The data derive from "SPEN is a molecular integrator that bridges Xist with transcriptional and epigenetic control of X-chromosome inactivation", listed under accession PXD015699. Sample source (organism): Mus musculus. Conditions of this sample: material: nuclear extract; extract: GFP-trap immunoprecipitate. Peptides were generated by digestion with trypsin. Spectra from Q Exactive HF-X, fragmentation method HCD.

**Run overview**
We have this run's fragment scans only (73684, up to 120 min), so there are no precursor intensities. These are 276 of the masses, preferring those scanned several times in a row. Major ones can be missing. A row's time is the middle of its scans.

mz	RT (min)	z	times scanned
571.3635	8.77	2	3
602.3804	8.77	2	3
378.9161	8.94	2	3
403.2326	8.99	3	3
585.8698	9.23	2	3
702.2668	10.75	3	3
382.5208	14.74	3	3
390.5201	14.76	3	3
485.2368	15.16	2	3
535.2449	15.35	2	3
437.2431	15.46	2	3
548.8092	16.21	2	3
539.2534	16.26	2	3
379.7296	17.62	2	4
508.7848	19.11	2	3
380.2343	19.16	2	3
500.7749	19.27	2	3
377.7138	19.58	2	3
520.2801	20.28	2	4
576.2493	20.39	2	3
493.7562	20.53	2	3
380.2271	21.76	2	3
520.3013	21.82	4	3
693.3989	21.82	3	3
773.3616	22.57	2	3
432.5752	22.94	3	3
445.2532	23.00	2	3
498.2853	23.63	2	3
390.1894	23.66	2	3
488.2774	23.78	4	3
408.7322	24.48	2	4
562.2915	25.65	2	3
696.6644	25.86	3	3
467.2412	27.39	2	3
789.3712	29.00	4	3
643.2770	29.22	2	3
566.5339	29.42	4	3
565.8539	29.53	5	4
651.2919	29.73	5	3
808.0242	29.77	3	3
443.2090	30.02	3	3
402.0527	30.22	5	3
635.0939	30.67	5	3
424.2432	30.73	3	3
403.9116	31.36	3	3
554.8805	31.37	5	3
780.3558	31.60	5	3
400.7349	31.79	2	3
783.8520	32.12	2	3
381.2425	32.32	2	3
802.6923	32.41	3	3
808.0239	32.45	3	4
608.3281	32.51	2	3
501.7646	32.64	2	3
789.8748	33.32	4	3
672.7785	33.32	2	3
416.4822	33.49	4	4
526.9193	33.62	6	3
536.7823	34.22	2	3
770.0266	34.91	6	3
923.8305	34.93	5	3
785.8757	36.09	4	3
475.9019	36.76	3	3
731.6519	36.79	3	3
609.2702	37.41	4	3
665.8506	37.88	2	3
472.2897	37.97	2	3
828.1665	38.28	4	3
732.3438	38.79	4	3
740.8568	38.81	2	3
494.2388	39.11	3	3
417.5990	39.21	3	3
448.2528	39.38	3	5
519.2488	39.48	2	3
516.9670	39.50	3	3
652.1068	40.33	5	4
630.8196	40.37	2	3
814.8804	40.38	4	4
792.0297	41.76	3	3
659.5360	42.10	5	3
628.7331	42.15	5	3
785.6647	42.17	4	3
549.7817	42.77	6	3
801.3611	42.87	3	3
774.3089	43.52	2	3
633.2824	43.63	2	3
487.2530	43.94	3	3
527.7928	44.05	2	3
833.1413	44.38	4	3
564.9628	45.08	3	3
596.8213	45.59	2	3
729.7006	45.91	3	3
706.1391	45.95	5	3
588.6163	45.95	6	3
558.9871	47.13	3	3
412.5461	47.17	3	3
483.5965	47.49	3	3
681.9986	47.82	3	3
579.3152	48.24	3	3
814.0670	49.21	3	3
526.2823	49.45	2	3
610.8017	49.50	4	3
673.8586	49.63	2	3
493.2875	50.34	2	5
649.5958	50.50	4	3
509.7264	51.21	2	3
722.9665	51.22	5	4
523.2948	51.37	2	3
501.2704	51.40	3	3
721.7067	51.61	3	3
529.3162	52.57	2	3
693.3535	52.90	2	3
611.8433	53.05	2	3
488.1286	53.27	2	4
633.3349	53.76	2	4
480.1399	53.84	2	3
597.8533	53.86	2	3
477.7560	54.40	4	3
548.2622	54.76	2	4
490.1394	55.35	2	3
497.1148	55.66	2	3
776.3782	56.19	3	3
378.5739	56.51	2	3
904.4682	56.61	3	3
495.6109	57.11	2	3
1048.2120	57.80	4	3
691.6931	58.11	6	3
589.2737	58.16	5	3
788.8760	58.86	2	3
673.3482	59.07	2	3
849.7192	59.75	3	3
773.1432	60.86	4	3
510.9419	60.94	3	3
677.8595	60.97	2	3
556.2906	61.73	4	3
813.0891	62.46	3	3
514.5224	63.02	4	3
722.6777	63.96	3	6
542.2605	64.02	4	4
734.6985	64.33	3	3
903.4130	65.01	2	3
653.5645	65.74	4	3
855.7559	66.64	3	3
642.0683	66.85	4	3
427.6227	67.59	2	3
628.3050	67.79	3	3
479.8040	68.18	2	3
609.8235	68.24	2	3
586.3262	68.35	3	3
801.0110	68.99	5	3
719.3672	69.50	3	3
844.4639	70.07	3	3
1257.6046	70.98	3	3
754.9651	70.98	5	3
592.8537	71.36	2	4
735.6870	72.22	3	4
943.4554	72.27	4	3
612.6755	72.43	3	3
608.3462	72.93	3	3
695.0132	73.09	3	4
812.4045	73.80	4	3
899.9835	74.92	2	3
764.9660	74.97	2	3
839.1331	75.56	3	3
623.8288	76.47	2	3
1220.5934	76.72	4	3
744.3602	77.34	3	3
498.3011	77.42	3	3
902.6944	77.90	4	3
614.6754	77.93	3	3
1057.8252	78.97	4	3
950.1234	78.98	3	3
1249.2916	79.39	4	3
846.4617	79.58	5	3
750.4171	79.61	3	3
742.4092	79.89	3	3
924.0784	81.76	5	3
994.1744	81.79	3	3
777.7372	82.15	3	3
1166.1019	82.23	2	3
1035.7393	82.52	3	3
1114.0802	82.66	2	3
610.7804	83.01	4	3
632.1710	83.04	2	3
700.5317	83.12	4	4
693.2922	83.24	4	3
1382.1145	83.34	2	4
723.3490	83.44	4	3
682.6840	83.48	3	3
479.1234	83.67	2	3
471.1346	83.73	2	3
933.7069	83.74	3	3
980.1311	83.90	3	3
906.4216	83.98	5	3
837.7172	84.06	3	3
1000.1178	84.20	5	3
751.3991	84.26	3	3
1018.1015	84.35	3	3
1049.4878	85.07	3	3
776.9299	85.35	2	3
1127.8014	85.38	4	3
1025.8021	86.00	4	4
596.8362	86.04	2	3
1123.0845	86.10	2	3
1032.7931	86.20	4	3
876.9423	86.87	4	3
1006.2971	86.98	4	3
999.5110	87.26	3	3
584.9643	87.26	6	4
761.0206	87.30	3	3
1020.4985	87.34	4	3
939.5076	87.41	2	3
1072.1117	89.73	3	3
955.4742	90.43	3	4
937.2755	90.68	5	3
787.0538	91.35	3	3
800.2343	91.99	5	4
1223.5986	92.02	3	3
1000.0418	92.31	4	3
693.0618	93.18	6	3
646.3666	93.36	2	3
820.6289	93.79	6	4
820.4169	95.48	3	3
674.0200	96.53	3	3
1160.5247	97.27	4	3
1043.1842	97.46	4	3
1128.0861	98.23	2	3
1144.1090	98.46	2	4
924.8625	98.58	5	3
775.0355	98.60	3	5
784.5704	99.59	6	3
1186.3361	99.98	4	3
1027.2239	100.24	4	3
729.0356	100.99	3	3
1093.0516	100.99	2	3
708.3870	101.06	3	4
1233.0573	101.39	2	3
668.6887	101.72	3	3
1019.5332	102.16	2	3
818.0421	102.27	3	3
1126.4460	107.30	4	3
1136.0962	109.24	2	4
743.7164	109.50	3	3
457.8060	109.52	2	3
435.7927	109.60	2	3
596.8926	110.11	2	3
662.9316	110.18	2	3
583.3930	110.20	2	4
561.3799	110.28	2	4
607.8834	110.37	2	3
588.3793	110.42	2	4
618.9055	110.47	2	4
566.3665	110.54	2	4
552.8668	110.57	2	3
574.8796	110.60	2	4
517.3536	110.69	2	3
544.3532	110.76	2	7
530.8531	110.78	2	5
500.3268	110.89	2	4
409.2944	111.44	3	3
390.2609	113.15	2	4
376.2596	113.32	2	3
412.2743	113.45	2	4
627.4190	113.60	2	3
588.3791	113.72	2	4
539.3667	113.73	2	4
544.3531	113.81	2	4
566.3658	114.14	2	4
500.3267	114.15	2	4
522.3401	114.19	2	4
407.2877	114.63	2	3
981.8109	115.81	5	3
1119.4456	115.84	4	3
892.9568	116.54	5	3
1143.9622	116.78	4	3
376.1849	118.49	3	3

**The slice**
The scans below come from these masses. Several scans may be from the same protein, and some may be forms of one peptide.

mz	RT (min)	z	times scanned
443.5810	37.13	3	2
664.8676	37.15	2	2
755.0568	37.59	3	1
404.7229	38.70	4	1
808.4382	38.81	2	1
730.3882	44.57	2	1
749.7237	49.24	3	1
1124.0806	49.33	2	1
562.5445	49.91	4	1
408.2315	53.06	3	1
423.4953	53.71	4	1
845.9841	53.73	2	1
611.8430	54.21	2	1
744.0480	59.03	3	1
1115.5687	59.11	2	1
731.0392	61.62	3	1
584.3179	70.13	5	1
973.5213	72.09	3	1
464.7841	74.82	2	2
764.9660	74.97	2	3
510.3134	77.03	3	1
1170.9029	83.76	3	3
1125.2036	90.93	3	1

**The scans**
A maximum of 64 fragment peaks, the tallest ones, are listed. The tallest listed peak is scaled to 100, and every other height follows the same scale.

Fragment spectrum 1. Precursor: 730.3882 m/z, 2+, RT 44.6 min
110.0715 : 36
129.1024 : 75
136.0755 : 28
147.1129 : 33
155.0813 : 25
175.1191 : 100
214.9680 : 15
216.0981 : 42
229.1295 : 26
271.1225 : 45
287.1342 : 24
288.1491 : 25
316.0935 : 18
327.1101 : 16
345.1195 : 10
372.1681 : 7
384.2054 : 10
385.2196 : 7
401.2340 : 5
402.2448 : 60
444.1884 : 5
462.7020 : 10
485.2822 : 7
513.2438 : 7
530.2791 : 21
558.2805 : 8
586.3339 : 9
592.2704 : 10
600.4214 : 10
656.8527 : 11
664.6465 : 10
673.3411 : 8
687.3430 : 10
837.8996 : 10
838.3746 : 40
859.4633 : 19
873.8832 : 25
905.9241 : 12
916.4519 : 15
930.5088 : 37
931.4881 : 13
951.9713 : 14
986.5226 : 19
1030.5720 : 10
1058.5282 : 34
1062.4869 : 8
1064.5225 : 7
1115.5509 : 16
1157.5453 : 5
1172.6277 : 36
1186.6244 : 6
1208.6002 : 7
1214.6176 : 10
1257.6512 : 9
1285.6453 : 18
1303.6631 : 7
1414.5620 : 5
Possible peptides:
1. MRLEASQLEGVAR, 99%
From: Msx2-interacting protein (Spen, Q62504)
Fragment matches: y(1) (175.1191), internal-SQ (216.0981), y(2)-NH3 (229.1295), b(2)-NH3 (271.1225), internal-ASQ (287.1342), b(2) (288.1491), b(3)-NH3 (384.2054), y(4)-NH3 (385.2196), b(3) (401.2340), y(4) (402.2448), b(4)-NH3 (513.2438), b(4) (530.2791), b(10)(2+) (558.2805), y(8) (859.4633), y(9) (930.5088), b(9) (1058.5282), b(10) (1115.5509), y(11) (1172.6277), a(11) (1186.6244), b(11) (1214.6176), b(12) (1285.6453)

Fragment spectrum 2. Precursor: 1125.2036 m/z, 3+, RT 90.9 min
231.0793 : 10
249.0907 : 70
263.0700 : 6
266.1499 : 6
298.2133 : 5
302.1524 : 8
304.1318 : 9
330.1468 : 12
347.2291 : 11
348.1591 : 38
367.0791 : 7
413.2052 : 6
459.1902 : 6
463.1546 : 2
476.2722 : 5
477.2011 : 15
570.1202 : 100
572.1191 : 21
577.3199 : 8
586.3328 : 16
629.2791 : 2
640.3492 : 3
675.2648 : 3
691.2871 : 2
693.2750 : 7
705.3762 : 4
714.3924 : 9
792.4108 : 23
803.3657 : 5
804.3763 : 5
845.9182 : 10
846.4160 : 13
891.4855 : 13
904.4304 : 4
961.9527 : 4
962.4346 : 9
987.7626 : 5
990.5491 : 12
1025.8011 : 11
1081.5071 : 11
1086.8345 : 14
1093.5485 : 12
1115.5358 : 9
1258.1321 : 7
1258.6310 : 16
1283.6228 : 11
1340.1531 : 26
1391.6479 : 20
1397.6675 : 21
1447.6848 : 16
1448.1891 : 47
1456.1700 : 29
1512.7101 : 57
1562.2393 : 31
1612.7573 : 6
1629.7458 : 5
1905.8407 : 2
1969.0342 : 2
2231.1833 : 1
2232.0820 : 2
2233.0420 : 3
Possible peptides:
1. M[Oxidation]TVETDYCLLLALPCGRDQEDVVSQTESLK with an M+1 precursor, 90%
From: Msx2-interacting protein (Spen, Q62504)
Fragment matches: b(2)-H2O (231.0793), b(2) (249.0907), internal-LLA (298.2133), b(3)-H2O (330.1468), y(3) (347.2291), b(3) (348.1591), b(4)-CH4SO (413.2052), b(4)-H2O (459.1902), y(4) (476.2722), b(4) (477.2011), y(5) (577.3199), b(6)-CH4SO (629.2791), b(6)-H2O (675.2648), b(6) (693.2750), y(6) (705.3762), y(7) (792.4108), y(15)(2+) (845.9182), y(15)(2+) 13C (846.4160), y(8) (891.4855), y(9) (990.5491)

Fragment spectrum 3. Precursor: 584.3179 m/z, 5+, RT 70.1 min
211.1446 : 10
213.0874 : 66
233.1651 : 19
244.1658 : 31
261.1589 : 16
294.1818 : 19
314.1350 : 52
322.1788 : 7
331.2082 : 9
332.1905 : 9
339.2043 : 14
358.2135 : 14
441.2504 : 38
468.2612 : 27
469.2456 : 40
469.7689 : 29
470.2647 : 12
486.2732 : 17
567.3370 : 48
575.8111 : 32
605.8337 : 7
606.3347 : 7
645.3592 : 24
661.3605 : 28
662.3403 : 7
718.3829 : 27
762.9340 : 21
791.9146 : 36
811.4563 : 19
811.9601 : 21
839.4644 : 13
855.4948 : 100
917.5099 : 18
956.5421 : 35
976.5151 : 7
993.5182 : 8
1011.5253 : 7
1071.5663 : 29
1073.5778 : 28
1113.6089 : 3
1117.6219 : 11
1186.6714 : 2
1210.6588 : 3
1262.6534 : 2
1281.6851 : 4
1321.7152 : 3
Possible peptides:
1. QPLFVPANSGPSTPPGLALPHAEVQPAPK, 90%
From: Msx2-interacting protein (Spen, Q62504)
Fragment matches: y(2) (244.1658), b(3)-NH3 (322.1788), b(3) (339.2043), internal-PLF (358.2135), b(4)-H2O (468.2612), b(4)-NH3 (469.2456), b(4) (486.2732), b(5)-H2O (567.3370), y(15)(2+) (762.9340), y(16)(2+) (811.4563), y(16)(2+) 13C (811.9601), y(8) (839.4644), y(9) (976.5151), b(10)-H2O (993.5182), b(10) (1011.5253), y(10) (1073.5778), y(11) (1186.6714), y(26)-NH3(2+) (1281.6851)
Another precursor seems to contribute: GIFNGFSITLKEDGVR, charge 3, m/z 584.98; its peaks: y(3) (331.2082), y(8) (917.5099), y(10) (1117.6219), y(12) (1321.7152)

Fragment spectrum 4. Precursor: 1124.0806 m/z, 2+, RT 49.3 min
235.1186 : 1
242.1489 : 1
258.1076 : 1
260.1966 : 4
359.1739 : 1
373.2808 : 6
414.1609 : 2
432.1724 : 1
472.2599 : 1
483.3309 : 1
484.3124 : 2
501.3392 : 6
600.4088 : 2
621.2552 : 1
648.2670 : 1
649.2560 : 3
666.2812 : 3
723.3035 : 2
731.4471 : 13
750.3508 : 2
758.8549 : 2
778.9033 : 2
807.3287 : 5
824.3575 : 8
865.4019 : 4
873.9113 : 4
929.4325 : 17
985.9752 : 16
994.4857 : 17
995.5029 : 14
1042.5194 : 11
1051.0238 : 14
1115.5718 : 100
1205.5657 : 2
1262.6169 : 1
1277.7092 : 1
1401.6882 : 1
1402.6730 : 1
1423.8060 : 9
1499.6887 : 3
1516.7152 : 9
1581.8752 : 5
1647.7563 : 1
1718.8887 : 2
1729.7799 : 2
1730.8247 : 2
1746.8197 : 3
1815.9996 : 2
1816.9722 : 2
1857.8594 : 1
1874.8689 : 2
Possible peptides:
1. QESSPHGTPQRPVDMVQLLK, 99%
From: Msx2-interacting protein (Spen, Q62504)
Fragment matches: internal-PH (235.1186), internal-QL (242.1489), b(2) (258.1076), y(2) (260.1966), internal-MVQ (359.1739), y(3) (373.2808), b(4)-H2O (414.1609), b(4) (432.1724), internal-MVQL (472.2599), y(4)-H2O (483.3309), y(4)-NH3 (484.3124), y(4) (501.3392), y(5) (600.4088), b(6)-H2O (648.2670), b(6)-NH3 (649.2560), b(6) (666.2812), b(7) (723.3035), y(6) (731.4471), b(14)-NH3(2+) (750.3508), b(14)(2+) (758.8549), b(8)-NH3 (807.3287), b(8) (824.3575), b(16)-NH3(2+) (865.4019), b(16)(2+) (873.9113), b(17)-NH3(2+) (929.4325), b(18)-NH3(2+) (985.9752), b(18)(2+) (994.4857), b(19)-NH3(2+) (1042.5194), b(19)(2+) (1051.0238), parent-NH3(2+) (1115.5718), b(11) (1205.5657), b(13) (1401.6882), y(12) (1423.8060), b(14)-NH3 (1499.6887), b(14) (1516.7152), y(14) (1581.8752), b(15) (1647.7563), b(16)-NH3 (1729.7799), b(16) (1746.8197), y(16) (1815.9996), b(17)-NH3 (1857.8594), b(17) (1874.8689)

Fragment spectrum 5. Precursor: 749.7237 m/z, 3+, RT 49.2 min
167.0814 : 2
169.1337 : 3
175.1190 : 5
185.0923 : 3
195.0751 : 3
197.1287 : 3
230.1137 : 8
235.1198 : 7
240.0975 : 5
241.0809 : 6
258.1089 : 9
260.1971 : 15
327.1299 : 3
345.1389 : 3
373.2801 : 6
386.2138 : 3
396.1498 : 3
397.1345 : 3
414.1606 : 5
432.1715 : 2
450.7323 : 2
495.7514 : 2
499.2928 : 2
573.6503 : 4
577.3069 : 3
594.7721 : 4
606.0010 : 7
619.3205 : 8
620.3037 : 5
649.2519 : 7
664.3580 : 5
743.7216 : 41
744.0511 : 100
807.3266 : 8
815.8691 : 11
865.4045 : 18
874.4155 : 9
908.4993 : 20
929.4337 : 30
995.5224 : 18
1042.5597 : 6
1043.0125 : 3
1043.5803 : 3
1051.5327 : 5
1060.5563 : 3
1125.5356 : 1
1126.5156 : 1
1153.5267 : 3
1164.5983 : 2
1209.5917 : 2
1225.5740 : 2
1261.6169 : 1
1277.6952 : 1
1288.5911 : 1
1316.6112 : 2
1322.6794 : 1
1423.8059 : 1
Same neutral mass as scan 4, at another charge and at about the same time. The peaks in common include scan 4's b(2), b(4), y(2), y(3) and y(12).
Possible peptides:
1. QESSPHGTPQRPVDMVQLLK, 90%
From: Msx2-interacting protein (Spen, Q62504)
Fragment matches: internal-SP-H2O (167.0814), internal-PV-CO (169.1337), internal-SP (185.0923), internal-PV (197.1287), a(2) (230.1137), internal-PH (235.1198), b(2)-H2O (240.0975), b(2)-NH3 (241.0809), b(2) (258.1089), y(2) (260.1971), b(3)-H2O (327.1299), b(3) (345.1389), y(3) (373.2801), b(4)-H2O (414.1606), b(4) (432.1715), b(11)-NH3(2+) (594.7721), b(6)-NH3 (649.2519), parent-H2O(3+) (743.7216), parent-NH3(3+) (744.0511), b(8)-NH3 (807.3266), b(15)-NH3(2+) (815.8691), b(16)-NH3(2+) (865.4045), y(16)(2+) (908.4993), b(17)-NH3(2+) (929.4337), y(18)(2+) (995.5224), y(19)-NH3(2+) (1051.5327), y(12) (1423.8059)

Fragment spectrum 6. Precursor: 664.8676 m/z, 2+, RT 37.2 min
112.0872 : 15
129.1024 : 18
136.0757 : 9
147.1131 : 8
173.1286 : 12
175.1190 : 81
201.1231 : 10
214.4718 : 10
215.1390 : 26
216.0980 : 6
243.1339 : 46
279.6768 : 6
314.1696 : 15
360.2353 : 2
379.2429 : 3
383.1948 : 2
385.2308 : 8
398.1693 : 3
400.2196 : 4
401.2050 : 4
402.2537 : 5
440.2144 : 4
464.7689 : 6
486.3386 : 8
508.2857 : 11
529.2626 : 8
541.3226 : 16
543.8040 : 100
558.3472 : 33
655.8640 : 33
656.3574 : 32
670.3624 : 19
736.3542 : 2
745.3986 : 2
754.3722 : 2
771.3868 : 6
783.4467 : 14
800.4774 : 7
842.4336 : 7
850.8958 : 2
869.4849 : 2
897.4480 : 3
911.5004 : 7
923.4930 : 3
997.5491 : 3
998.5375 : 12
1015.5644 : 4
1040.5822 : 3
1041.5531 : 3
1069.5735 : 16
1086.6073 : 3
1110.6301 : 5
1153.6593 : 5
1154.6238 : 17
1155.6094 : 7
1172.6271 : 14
Possible peptides:
1. LEASQLEGVARR, 99%
From: Msx2-interacting protein (Spen, Q62504)
Fragment matches: Imm-R-NH3 (112.0872), y(1) (175.1190), a(2) (215.1390), internal-SQ (216.0980), b(2) (243.1339), b(3) (314.1696), b(4)-H2O (383.1948), y(3)-NH3 (385.2308), internal-ASQL (400.2196), b(4) (401.2050), y(3) (402.2537), y(8)(2+) (464.7689), y(9)(2+) (508.2857), b(5) (529.2626), y(5)-NH3 (541.3226), y(10)(2+) (543.8040), y(5) (558.3472), parent-H2O(2+) (655.8640), parent-NH3(2+) (656.3574), y(6)-NH3 (670.3624), b(7) (771.3868), y(7)-NH3 (783.4467), y(7) (800.4774), y(8)-NH3 (911.5004), y(9)-H2O (997.5491), y(9)-NH3 (998.5375), y(9) (1015.5644), y(10)-NH3 (1069.5735), y(10) (1086.6073), b(11) (1154.6238)

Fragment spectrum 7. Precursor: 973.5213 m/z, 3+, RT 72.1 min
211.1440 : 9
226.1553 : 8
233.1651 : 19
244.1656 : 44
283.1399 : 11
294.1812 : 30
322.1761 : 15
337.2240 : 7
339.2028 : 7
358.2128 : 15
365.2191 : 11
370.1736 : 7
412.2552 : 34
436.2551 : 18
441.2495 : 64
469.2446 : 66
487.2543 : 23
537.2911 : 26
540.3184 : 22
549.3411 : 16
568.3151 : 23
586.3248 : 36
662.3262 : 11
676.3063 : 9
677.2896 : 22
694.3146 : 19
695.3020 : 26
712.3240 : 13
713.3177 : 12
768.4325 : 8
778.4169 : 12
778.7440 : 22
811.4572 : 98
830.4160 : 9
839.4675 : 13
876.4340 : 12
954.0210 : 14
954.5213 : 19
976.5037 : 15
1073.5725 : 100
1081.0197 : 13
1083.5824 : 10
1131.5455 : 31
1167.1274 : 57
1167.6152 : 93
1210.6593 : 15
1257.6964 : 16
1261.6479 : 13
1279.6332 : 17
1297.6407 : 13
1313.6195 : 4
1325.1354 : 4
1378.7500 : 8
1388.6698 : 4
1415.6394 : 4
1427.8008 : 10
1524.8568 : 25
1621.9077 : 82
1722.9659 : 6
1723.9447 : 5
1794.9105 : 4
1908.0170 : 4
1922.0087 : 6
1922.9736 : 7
Against scan 3, the neutral mass is about 0.99 Da heavier. Recurring here: scan 3's y(2), y(8), y(10) and y(16)(2+). Shifted by that mass: that scan's b(4) to 487.2543.
Possible peptides:
1. Q[Deamidated]PLFVPANSGPSTPPGLALPHAEVQPAPK, 75%
2. something else, 25%
From: Msx2-interacting protein (Spen, Q62504), if the peptide is right
Fragment matches: internal-PL (211.1440), y(2)-H2O (226.1553), y(2) (244.1656), internal-PAN (283.1399), b(3)-H2O (322.1761), internal-PGLA (339.2028), internal-PLF (358.2128), internal-PPGL (365.2191), internal-PANS (370.1736), y(4) (412.2552), internal-PPGLA (436.2551), b(4)-H2O (469.2446), b(4) (487.2543), y(10)(2+) (537.2911), y(5) (540.3184), internal-PPGLAL (549.3411), b(5)-H2O (568.3151), b(5) (586.3248), internal-PHAEVQ (662.3262), y(7) (768.4325), y(16)(2+) (811.4572), y(8) (839.4675), y(19)(2+) (954.0210), y(19)(2+) 13C (954.5213), y(10) (1073.5725), y(24)(2+) (1167.1274), y(12) (1257.6964), b(13)-H2O (1279.6332), b(13) (1297.6407), y(14) (1427.8008), y(15) (1524.8568), y(16) (1621.9077), y(17) (1722.9659)

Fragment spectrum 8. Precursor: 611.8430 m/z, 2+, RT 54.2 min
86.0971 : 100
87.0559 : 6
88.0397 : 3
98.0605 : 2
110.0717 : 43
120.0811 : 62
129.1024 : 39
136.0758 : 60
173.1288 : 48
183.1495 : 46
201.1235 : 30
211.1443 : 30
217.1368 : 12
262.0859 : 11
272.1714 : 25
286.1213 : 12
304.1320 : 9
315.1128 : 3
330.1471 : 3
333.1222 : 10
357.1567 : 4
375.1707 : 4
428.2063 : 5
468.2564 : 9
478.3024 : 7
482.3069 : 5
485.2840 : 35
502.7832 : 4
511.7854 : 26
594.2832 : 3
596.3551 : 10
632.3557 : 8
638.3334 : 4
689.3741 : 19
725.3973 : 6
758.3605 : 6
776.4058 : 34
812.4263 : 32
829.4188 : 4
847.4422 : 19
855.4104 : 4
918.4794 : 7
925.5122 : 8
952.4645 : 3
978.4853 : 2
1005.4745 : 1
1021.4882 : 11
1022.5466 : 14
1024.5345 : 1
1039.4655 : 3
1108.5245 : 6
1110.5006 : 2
Possible peptides:
1. SLPLSEGGPPLR, 98%
From: Msx2-interacting protein (Spen, Q62504)
Fragment matches: Imm-L/I (86.0971), a(2) (173.1288), b(2) (201.1235), y(4) (482.3069), y(10)-H2O(2+) (502.7832), y(10)(2+) (511.7854), y(6) (596.3551), y(7) (725.3973), y(8) (812.4263), y(9) (925.5122), y(10) (1022.5466)

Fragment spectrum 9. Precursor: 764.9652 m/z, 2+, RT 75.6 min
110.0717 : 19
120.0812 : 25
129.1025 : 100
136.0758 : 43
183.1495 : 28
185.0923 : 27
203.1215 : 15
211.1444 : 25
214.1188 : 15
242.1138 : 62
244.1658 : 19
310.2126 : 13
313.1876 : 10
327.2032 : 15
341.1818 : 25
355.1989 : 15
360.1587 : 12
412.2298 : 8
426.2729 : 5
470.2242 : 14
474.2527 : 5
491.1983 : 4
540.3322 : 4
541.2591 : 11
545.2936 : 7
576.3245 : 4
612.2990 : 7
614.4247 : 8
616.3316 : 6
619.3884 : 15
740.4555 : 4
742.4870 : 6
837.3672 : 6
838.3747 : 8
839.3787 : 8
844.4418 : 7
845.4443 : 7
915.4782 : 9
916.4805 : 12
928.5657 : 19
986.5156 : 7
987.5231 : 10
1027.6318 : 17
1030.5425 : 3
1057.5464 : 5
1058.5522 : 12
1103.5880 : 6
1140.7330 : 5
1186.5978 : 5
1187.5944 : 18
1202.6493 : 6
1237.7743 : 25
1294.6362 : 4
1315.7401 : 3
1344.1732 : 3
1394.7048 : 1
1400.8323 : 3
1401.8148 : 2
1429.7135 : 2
Possible peptides:
1. KYPIVWQGLLALK, 99%
From: Msx2-interacting protein (Spen, Q62504)
Fragment matches: y(1)-H2O (129.1025), Imm-Y (136.0758), y(6) (614.4247), y(11)(2+) (619.3884), y(7) (742.4870), y(8) (928.5657), y(9) (1027.6318), y(11) (1237.7743), y(12) (1400.8323)

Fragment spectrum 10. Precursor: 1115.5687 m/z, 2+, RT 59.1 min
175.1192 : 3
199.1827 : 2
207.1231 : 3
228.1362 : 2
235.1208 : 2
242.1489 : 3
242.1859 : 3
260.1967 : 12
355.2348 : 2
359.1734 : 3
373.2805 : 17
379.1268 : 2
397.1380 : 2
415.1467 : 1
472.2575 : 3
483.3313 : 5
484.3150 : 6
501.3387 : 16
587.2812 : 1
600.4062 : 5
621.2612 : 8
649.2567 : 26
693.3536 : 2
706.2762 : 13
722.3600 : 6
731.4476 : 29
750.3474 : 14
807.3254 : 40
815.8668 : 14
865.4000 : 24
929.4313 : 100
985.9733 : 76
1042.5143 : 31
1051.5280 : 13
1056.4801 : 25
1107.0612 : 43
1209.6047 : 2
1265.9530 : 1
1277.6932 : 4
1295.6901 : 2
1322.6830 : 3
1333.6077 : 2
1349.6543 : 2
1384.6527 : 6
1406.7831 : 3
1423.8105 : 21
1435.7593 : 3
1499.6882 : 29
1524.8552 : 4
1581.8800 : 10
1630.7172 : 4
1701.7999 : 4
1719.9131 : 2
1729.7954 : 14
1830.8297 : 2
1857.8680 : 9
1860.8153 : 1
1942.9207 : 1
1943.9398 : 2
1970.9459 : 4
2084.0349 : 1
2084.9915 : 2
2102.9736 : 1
Compared with scan 4, this peptide measures about 17.02 Da lighter. The peaks in common include that scan's y(2), y(3), y(4), y(5), y(6), y(12) and y(14). Moved by the same mass: scan 4's b(4) to 415.1467, b(6) to 649.2567, b(7) to 706.2762, b(8) to 807.3254, b(13) to 1384.6527.
Possible peptides:
1. [Gln->pyro-Glu]-QESSPHGTPQRPVDMVQLLK, 99%
From: Msx2-interacting protein (Spen, Q62504)
Fragment matches: internal-PH-CO (207.1231), internal-VQ (228.1362), internal-PH (235.1208), internal-QL (242.1489), y(2)-H2O (242.1859), y(2) (260.1967), internal-QLL (355.2348), internal-MVQ (359.1734), y(3) (373.2805), b(4)-H2O (397.1380), b(4) (415.1467), internal-MVQL (472.2575), y(4)-H2O (483.3313), y(4)-NH3 (484.3150), y(4) (501.3387), y(5) (600.4062), a(6) (621.2612), b(6) (649.2567), b(7) (706.2762), y(6) (731.4476), b(14)(2+) (750.3474), b(8) (807.3254), b(15)(2+) (815.8668), b(16)(2+) (865.4000), b(17)(2+) (929.4313), b(18)(2+) (985.9733), b(19)(2+) (1042.5143), y(19)-NH3(2+) (1051.5280), parent-NH3(2+) (1107.0612), b(13) (1384.6527), y(12)-NH3 (1406.7831), y(12) (1423.8105), b(14) (1499.6882), y(13) (1524.8552), y(14) (1581.8800), b(15) (1630.7172), a(16) (1701.7999), b(16) (1729.7954), b(17) (1857.8680), b(18) (1970.9459), b(19) (2084.0349)

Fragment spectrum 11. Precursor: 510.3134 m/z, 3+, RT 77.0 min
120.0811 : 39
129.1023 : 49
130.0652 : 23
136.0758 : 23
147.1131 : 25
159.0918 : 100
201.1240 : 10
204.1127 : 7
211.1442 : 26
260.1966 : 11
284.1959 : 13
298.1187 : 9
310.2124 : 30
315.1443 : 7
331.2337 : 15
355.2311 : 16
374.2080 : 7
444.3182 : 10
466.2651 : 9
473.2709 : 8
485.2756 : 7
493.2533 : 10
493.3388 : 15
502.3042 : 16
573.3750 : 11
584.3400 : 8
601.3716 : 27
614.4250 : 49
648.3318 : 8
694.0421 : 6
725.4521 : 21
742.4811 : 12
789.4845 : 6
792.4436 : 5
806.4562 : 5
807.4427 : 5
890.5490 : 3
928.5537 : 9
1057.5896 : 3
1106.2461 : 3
Same neutral mass as scan 9, at another charge. Shared peaks include scan 9's y(6), y(7) and y(8).
Possible peptides:
1. KYPIVWQGLLALK, 99%
From: Msx2-interacting protein (Spen, Q62504)
Fragment matches: y(1)-H2O (129.1023), Imm-Y (136.0758), y(1) (147.1131), Imm-W (159.0918), internal-PI (211.1442), y(2) (260.1966), internal-GLL (284.1959), internal-PIV (310.2124), internal-WQ (315.1443), y(3) (331.2337), internal-GLLA (355.2311), internal-YPI (374.2080), y(4) (444.3182), b(4)-NH3 (485.2756), b(4) (502.3042), a(5) (573.3750), b(5)-NH3 (584.3400), b(5) (601.3716), y(6) (614.4250), y(7)-NH3 (725.4521), y(7) (742.4811), y(8) (928.5537)

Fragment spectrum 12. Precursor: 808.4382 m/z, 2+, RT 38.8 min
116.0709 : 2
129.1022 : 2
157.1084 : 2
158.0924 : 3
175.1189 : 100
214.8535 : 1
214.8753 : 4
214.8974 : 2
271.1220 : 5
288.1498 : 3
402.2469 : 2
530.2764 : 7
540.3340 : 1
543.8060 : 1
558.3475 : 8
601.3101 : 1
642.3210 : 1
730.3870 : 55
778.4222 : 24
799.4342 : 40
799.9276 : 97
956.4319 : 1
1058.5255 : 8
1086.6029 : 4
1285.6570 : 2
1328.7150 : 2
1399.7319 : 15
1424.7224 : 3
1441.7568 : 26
Relative to scan 1, this peptide measures about 156.10 Da heavier. Recurring here: that scan's b(2), b(4), b(9), b(12) and y(1). Shifted by that mass: that scan's y(4) to 558.3475 (y(5) here), y(9) to 1086.6029 (y(10) here), y(11) to 1328.7150 (y(12) here).
Possible peptides:
1. MRLEASQLEGVARR, 90%
From: Msx2-interacting protein (Spen, Q62504)
Fragment matches: y(1)-H2O (157.1084), y(1)-NH3 (158.0924), y(1) (175.1189), b(2)-NH3 (271.1220), b(2) (288.1498), b(4) (530.2764), y(10)(2+) (543.8060), y(5) (558.3475), b(5) (601.3101), parent-H2O(2+) (799.4342), parent-NH3(2+) (799.9276), b(9) (1058.5255), y(10) (1086.6029), b(12) (1285.6570), y(12) (1328.7150), b(13)-NH3 (1424.7224), b(13) (1441.7568)

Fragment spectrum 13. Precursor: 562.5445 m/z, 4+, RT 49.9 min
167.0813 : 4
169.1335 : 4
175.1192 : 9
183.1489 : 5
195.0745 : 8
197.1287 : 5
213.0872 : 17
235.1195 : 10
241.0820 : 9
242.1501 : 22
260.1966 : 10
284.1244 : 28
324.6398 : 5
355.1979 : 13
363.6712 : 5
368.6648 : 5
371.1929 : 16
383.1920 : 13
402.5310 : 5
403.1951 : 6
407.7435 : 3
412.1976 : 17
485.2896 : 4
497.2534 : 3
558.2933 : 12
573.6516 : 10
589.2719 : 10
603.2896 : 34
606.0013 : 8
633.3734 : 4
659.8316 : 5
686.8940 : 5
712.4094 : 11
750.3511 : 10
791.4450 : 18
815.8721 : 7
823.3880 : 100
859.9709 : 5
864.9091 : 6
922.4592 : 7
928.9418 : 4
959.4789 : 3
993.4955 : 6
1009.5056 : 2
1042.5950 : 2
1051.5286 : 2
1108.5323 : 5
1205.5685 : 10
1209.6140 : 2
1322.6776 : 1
Possible peptides:
1. QESSPHGTPQRPVDMVQLLK, 90%
From: Msx2-interacting protein (Spen, Q62504)
Fragment matches: b(2)-NH3 (241.0820), y(2) (260.1966), b(6)-H2O(2+) (324.6398), b(11)(3+) (402.5310), parent-NH3(4+) (558.2933), y(15)(3+) (573.6516), b(11)(2+) (603.2896), y(16)(3+) (606.0013), y(12)(2+) (712.4094), b(14)-NH3(2+) (750.3511), y(14)(2+) (791.4450), b(15)-NH3(2+) (815.8721), y(15)(2+) (859.9709), b(16)-H2O(2+) (864.9091), b(17)-H2O(2+) (928.9418), y(9) (1042.5950), y(19)-NH3(2+) (1051.5286), b(11) (1205.5685)

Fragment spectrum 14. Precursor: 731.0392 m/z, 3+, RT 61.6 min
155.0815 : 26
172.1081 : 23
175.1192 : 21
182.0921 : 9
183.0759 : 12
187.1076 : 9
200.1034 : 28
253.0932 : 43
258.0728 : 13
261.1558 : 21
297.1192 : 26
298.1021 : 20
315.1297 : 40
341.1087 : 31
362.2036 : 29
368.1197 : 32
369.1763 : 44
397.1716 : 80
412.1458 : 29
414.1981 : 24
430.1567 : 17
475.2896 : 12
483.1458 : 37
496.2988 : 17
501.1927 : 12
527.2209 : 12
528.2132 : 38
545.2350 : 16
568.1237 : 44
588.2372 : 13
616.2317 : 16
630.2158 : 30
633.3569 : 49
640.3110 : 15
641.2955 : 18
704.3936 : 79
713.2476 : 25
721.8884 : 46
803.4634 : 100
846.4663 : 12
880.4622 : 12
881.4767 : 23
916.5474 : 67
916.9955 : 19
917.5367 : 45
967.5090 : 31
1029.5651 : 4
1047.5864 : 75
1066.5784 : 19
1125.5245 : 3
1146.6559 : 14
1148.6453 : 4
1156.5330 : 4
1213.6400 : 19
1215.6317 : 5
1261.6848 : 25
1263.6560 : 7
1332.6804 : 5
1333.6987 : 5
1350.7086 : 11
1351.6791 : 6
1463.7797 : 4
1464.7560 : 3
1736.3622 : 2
Possible peptides:
1. [Formyl]-NDTAAVQLHFVSGNNVLAHR, 75%
2. something else, 25%
From: Msx2-interacting protein (Spen, Q62504), if the peptide is right
Fragment matches: y(1) (175.1192), b(2) (258.0728), b(3)-H2O (341.1087), b(4)-H2O (412.1458), b(4) (430.1567), y(4) (496.2988), b(5) (501.1927), y(8) (880.4622), y(16)(2+) (881.4767), y(17)(2+) (916.9955), y(9) (967.5090), y(10) (1066.5784), b(10) (1125.5245), y(11) (1213.6400), y(12)-H2O (1332.6804), y(12)-NH3 (1333.6987), y(12) (1350.7086), y(13) (1463.7797)

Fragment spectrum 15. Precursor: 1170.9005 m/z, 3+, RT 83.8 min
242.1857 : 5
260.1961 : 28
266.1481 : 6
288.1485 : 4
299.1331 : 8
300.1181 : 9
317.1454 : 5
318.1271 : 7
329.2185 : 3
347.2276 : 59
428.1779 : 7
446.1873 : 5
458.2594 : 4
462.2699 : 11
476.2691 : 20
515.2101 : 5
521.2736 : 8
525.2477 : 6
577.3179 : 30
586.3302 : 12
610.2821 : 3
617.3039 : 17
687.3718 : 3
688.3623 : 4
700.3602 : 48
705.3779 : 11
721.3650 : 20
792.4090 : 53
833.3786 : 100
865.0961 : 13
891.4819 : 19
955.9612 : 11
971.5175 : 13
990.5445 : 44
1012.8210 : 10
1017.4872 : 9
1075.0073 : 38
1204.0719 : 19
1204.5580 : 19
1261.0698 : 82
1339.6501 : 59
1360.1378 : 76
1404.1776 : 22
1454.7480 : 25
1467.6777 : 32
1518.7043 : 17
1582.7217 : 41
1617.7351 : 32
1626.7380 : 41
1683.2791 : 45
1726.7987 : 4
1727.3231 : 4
Possible peptides:
1. RM[Oxidation]TVE[Dehydrated]TDYCLLLALPCGRDQEDVVSQTESLK, 10%
2. RM[Oxidation]TVETD[Dehydrated]YCLLLALPCGRDQEDVVSQTESLK, 10%
3. RM[Oxidation]T[Dehydrated]VETDYCLLLALPCGRDQEDVVSQTESLK, 5%
4. RM[Oxidation]TVET[Dehydrated]DYCLLLALPCGRDQEDVVSQTESLK, 5%
5. something else, 70%
Same sequence; the site is what is uncertain.
From: Msx2-interacting protein (Spen, Q62504), if the peptide is right
Fragment matches (best match): y(2)-H2O (242.1857), y(2) (260.1961), internal-SQT-H2O (299.1331), internal-TES-H2O (300.1181), internal-SQT (317.1454), internal-TES (318.1271), y(3)-H2O (329.2185), y(3) (347.2276), internal-SQTE (446.1873), y(4)-H2O (458.2594), y(4) (476.2691), y(5) (577.3179), y(6)-H2O (687.3718), y(6)-NH3 (688.3623), y(6) (705.3779), y(7) (792.4090), y(8) (891.4819), y(9) (990.5445), b(18)(2+) (1017.4872), b(19)(2+) (1075.0073), b(22)(2+) (1261.0698), b(24)(2+) (1360.1378), b(26)(2+) (1467.6777), b(28)(2+) (1582.7217), b(29)-NH3(2+) (1617.7351)

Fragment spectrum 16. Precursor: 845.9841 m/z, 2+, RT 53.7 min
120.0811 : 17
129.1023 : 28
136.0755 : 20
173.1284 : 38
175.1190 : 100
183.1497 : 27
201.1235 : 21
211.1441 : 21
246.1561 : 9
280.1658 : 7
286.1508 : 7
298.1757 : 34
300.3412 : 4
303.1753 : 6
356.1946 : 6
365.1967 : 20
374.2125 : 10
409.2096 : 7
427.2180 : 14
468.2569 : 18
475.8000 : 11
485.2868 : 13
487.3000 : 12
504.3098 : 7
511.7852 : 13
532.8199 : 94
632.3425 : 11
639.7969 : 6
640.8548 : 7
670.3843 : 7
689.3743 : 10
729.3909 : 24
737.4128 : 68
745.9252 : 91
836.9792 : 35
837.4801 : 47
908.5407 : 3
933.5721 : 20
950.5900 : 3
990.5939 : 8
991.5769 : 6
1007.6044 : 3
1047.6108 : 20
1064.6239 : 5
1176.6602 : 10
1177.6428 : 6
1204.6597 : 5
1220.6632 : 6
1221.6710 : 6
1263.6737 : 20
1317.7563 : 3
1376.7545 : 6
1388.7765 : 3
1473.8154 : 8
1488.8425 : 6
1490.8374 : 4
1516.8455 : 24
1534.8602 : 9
Compared with scan 8, this peptide measures about 468.28 Da heavier. The peaks in common include scan 8's b(2). Shifted by that mass, divided by the ion's charge: that scan's y(4) to 950.5900 (y(8) here), y(6) to 1064.6239 (y(10) here), y(10) to 1490.8374 (y(14) here), y(10)(2+) to 745.9252 (y(14)(2+) here).
Possible peptides:
1. SLPLSEGGPPLRIAQR, 99%
From: Msx2-interacting protein (Spen, Q62504)
Fragment matches: a(2) (173.1284), y(1) (175.1190), internal-LP-CO (183.1497), b(2) (201.1235), internal-LP (211.1441), b(3)-H2O (280.1658), y(2)-NH3 (286.1508), b(3) (298.1757), y(2) (303.1753), y(3) (374.2125), internal-PLSE (427.2180), y(8)(2+) (475.8000), y(4) (487.3000), y(9)(2+) (504.3098), y(10)(2+) (532.8199), y(12)-NH3(2+) (632.3425), y(12)(2+) (640.8548), y(14)-NH3(2+) (737.4128), y(14)(2+) (745.9252), parent-H2O(2+) (836.9792), parent-NH3(2+) (837.4801), y(8)-NH3 (933.5721), y(8) (950.5900), y(9)-NH3 (990.5939), y(9) (1007.6044), y(10)-NH3 (1047.6108), y(10) (1064.6239), y(11)-NH3 (1176.6602), b(12) (1204.6597), y(12)-NH3 (1263.6737), b(13) (1317.7563), y(13)-NH3 (1376.7545), b(14) (1388.7765), y(14)-NH3 (1473.8154), a(15) (1488.8425), y(14) (1490.8374), b(15) (1516.8455)

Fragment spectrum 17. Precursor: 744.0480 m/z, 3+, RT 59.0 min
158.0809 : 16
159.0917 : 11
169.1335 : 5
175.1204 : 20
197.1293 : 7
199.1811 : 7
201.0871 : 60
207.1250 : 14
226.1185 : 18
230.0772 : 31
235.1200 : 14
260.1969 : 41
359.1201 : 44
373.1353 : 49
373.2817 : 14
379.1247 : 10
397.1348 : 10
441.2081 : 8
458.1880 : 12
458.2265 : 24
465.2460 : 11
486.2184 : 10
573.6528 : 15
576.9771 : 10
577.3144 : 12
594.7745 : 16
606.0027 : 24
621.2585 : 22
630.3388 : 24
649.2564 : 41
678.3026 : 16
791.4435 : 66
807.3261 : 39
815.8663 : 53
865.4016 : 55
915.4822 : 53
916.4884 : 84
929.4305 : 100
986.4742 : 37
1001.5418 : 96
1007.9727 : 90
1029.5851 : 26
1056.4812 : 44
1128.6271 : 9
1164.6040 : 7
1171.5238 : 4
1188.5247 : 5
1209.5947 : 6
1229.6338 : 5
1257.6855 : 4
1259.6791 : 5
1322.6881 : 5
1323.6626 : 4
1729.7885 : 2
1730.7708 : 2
Same neutral mass as scan 10, at another charge and at about the same time. Recurring here: that scan's b(6), b(8), b(15)(2+), b(16), b(16)(2+), b(17)(2+), y(2) and y(3).
Possible peptides:
1. [Gln->pyro-Glu]-QESSPHGTPQRPVDMVQLLK, 90%
From: Msx2-interacting protein (Spen, Q62504)
Fragment matches: y(2) (260.1969), y(3) (373.2817), b(4)-H2O (397.1348), b(11)(2+) (594.7745), a(6) (621.2585), b(6) (649.2564), y(14)(2+) (791.4435), b(8) (807.3261), b(15)(2+) (815.8663), b(16)(2+) (865.4016), b(17)(2+) (929.4305), b(16) (1729.7885)

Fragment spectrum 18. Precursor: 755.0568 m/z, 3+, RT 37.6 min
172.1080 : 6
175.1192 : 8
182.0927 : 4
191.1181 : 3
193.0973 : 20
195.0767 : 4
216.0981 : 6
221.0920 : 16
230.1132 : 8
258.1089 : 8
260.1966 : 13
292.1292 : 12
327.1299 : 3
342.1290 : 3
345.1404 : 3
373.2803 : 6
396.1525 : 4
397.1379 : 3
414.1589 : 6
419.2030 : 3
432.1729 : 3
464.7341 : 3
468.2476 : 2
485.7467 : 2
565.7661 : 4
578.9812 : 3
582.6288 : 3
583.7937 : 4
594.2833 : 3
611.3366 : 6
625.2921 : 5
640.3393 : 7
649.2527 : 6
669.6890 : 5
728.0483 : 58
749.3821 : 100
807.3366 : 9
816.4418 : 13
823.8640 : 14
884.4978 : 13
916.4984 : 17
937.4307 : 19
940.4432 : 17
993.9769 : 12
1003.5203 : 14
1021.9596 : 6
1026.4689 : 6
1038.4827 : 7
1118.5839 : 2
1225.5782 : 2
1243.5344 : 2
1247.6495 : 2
Compared with scan 5, the neutral mass is about 16.00 Da heavier. Shared peaks include that scan's b(2), b(3), b(4), y(2) and y(3). Shifted by that mass, divided by the ion's charge: that scan's y(16)(2+) to 916.4984, y(18)(2+) to 1003.5203.
Possible peptides:
1. QESSPHGTPQRPVDM[Oxidation]VQLLK, 90%
From: Msx2-interacting protein (Spen, Q62504)
Fragment matches: a(2) (230.1132), b(2) (258.1089), y(2) (260.1966), b(3)-H2O (327.1299), b(3) (345.1404), y(3) (373.2803), b(4)-H2O (414.1589), b(4) (432.1729), b(11)-H2O(2+) (594.2833), y(17)(3+) (640.3393), b(6)-NH3 (649.2527), parent-NH3(3+) (749.3821), b(15)-NH3(2+) (823.8640), y(16)-CH4SO(2+) (884.4978), y(16)(2+) (916.4984), b(17)-NH3(2+) (937.4307), b(18)-NH3(2+) (993.9769), y(18)(2+) (1003.5203)

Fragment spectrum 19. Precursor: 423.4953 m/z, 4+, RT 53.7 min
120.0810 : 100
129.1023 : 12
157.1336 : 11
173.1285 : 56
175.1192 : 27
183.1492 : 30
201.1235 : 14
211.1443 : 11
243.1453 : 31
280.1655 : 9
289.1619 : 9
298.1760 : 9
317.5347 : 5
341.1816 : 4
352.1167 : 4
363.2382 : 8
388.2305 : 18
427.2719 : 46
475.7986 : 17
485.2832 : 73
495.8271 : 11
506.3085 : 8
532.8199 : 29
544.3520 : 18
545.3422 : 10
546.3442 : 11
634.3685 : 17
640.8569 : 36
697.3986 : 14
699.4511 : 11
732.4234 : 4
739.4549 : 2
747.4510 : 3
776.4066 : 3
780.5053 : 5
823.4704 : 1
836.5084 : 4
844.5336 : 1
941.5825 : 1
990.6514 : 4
Same neutral mass as scan 16, in a different charge state and at about the same time. The peaks in common include scan 16's b(2), b(3), y(1), y(8)(2+), y(10)(2+) and y(12)(2+).
Possible peptides:
1. SLPLSEGGPPLRIAQR, 90%
From: Msx2-interacting protein (Spen, Q62504)
Fragment matches: a(2) (173.1285), y(1) (175.1192), b(2) (201.1235), b(3)-H2O (280.1655), b(3) (298.1760), y(8)(3+) (317.5347), y(7)(2+) (427.2719), y(8)(2+) (475.7986), y(10)(2+) (532.8199), y(12)(2+) (640.8569), y(13)(2+) (697.3986), y(6)-NH3 (739.4549), y(7)-NH3 (836.5084)

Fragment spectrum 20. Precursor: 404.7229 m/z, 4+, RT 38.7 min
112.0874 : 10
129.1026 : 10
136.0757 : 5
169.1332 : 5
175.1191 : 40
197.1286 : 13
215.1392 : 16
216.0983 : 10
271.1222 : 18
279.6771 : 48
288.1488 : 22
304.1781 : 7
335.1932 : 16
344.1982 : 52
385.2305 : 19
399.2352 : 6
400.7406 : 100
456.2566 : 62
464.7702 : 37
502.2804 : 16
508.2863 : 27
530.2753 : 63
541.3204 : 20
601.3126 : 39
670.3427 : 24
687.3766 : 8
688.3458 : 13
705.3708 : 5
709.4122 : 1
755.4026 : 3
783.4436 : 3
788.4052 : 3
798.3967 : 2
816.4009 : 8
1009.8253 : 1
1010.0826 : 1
Same neutral mass as scan 12, in a different charge state and at about the same time. The peaks in common include that scan's b(2), b(4), b(5) and y(1).
Possible peptides:
1. MRLEASQLEGVARR, 99%
From: Msx2-interacting protein (Spen, Q62504)
Fragment matches: Imm-R-NH3 (112.0874), y(1) (175.1191), internal-SQ (216.0983), b(2)-NH3 (271.1222), y(5)(2+) (279.6771), b(2) (288.1488), y(6)-H2O(2+) (335.1932), y(6)(2+) (344.1982), y(3)-NH3 (385.2305), internal-RLE (399.2352), y(7)(2+) (400.7406), y(8)-NH3(2+) (456.2566), y(8)(2+) (464.7702), a(4) (502.2804), y(9)(2+) (508.2863), b(4) (530.2753), y(5)-NH3 (541.3204), b(5) (601.3126), b(6) (688.3458), y(7)-NH3 (783.4436), a(7) (788.4052), b(7)-H2O (798.3967), b(7) (816.4009)

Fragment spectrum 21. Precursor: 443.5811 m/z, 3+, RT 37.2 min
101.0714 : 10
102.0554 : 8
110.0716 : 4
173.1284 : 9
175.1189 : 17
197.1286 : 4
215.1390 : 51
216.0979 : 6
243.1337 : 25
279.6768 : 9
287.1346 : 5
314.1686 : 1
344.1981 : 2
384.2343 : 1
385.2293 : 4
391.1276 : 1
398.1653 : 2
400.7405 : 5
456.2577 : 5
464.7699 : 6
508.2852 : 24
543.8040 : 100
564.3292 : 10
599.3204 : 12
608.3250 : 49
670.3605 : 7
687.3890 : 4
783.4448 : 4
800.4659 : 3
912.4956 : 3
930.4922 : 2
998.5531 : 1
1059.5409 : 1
The same neutral mass as scan 6, at another charge and at about the same time. The peaks in common include scan 6's b(2), b(3), y(1), y(7), y(8)(2+), y(9)(2+) and y(10)(2+).
Possible peptides:
1. LEASQLEGVARR, 99%
From: Msx2-interacting protein (Spen, Q62504)
Fragment matches: Imm-Q (101.0714), Imm-E (102.0554), y(1) (175.1189), a(2) (215.1390), internal-SQ (216.0979), b(2) (243.1337), y(5)(2+) (279.6768), internal-ASQ (287.1346), b(3) (314.1686), y(6)(2+) (344.1981), internal-GVAR (384.2343), y(3)-NH3 (385.2293), y(7)(2+) (400.7405), y(8)-NH3(2+) (456.2577), y(8)(2+) (464.7699), y(9)(2+) (508.2852), y(10)(2+) (543.8040), y(11)-H2O(2+) (599.3204), y(11)(2+) (608.3250), y(6)-NH3 (670.3605), y(6) (687.3890), y(7)-NH3 (783.4448), y(7) (800.4659)

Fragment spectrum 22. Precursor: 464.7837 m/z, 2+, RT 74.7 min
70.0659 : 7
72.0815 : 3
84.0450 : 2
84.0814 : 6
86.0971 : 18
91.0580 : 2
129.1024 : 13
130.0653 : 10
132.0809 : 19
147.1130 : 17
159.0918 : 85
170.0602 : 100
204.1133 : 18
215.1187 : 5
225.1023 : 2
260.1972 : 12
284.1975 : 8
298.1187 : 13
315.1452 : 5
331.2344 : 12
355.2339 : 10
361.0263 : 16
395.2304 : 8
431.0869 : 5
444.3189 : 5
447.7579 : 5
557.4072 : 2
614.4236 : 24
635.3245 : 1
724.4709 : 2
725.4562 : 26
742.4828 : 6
Compared with scan 11, the neutral mass is about 600.37 Da lighter. Shared peaks include that scan's y(1), y(2), y(3), y(4), y(6) and y(7).
Possible peptides:
1. WQGLLALK, 99%
From: Msx2-interacting protein (Spen, Q62504)
Fragment matches: Imm-Q-NH3 (84.0450), Imm-K-NH3 (84.0814), Imm-L/I (86.0971), y(1)-H2O (129.1024), y(1) (147.1130), Imm-W (159.0918), y(2) (260.1972), internal-GLL (284.1975), b(2)-NH3 (298.1187), b(2) (315.1452), y(3) (331.2344), internal-GLLA (355.2339), y(4) (444.3189), y(5) (557.4072), y(6) (614.4236), y(7)-NH3 (725.4562), y(7) (742.4828)

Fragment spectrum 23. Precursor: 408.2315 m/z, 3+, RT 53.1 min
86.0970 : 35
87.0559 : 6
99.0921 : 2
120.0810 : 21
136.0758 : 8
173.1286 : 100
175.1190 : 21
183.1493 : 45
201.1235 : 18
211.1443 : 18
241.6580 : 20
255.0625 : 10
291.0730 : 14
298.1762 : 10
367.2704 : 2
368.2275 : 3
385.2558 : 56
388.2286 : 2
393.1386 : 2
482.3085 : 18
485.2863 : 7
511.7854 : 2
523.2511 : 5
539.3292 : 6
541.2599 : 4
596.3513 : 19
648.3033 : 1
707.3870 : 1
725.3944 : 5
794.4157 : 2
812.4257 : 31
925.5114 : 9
Same neutral mass as scan 8, at another charge. The peaks in common include that scan's b(2), y(4), y(6), y(7), y(8), y(9) and y(10)(2+).
Possible peptides:
1. SLPLSEGGPPLR, 99%
From: Msx2-interacting protein (Spen, Q62504)
Fragment matches: Imm-L/I (86.0970), a(2) (173.1286), y(1) (175.1190), internal-LP-CO (183.1493), b(2) (201.1235), internal-LP (211.1443), y(4)(2+) (241.6580), b(3) (298.1762), y(3)-NH3 (368.2275), y(3) (385.2558), y(4) (482.3085), y(10)(2+) (511.7854), y(5) (539.3292), internal-PLSEGG (541.2599), y(6) (596.3513), y(7)-H2O (707.3870), y(7) (725.3944), y(8)-H2O (794.4157), y(8) (812.4257), y(9) (925.5114)

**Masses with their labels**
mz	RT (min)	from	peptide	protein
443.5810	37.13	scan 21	LEASQLEGVARR	Spen
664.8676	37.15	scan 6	LEASQLEGVARR	Spen
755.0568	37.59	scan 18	QESSPHGTPQRPVDM[Oxidation]VQLLK	Spen
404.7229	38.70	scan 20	MRLEASQLEGVARR	Spen
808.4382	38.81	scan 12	MRLEASQLEGVARR	Spen
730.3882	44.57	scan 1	MRLEASQLEGVAR	Spen
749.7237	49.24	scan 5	QESSPHGTPQRPVDMVQLLK	Spen
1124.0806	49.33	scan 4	QESSPHGTPQRPVDMVQLLK	Spen
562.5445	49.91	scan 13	QESSPHGTPQRPVDMVQLLK	Spen
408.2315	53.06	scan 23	SLPLSEGGPPLR	Spen
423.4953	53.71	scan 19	SLPLSEGGPPLRIAQR	Spen
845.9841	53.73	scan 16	SLPLSEGGPPLRIAQR	Spen
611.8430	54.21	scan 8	SLPLSEGGPPLR	Spen
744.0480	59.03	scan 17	[Gln->pyro-Glu]-QESSPHGTPQRPVDMVQLLK	Spen
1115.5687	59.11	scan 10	[Gln->pyro-Glu]-QESSPHGTPQRPVDMVQLLK	Spen
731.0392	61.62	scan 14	[Formyl]-NDTAAVQLHFVSGNNVLAHR (uncertain)	Spen, if the peptide is right
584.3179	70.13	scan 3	QPLFVPANSGPSTPPGLALPHAEVQPAPK	Spen
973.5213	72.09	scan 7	Q[Deamidated]PLFVPANSGPSTPPGLALPHAEVQPAPK (uncertain)	Spen, if the peptide is right
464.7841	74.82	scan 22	WQGLLALK	Spen
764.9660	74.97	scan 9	KYPIVWQGLLALK	Spen
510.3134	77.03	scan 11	KYPIVWQGLLALK	Spen
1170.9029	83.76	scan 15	RM[Oxidation]TVE[Dehydrated]TDYCLLLALPCGRDQEDVVSQTESLK (only a guess)	Spen, if the peptide is right
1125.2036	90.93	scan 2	M[Oxidation]TVETDYCLLLALPCGRDQEDVVSQTESLK with an M+1 precursor	Spen

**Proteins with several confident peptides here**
- Scans 1, 2, 3, 4, 5, 6, 8, 9, 10, 11, 12, 13, 16, 17, 18, 19, 20, 21, 22 and 23: 10 peptides of Msx2-interacting protein (Spen, Q62504). These scans cover residues 3435-3496 and 3517-3576 of its 3644 residues. Scans 7, 14 and 15 may belong here too.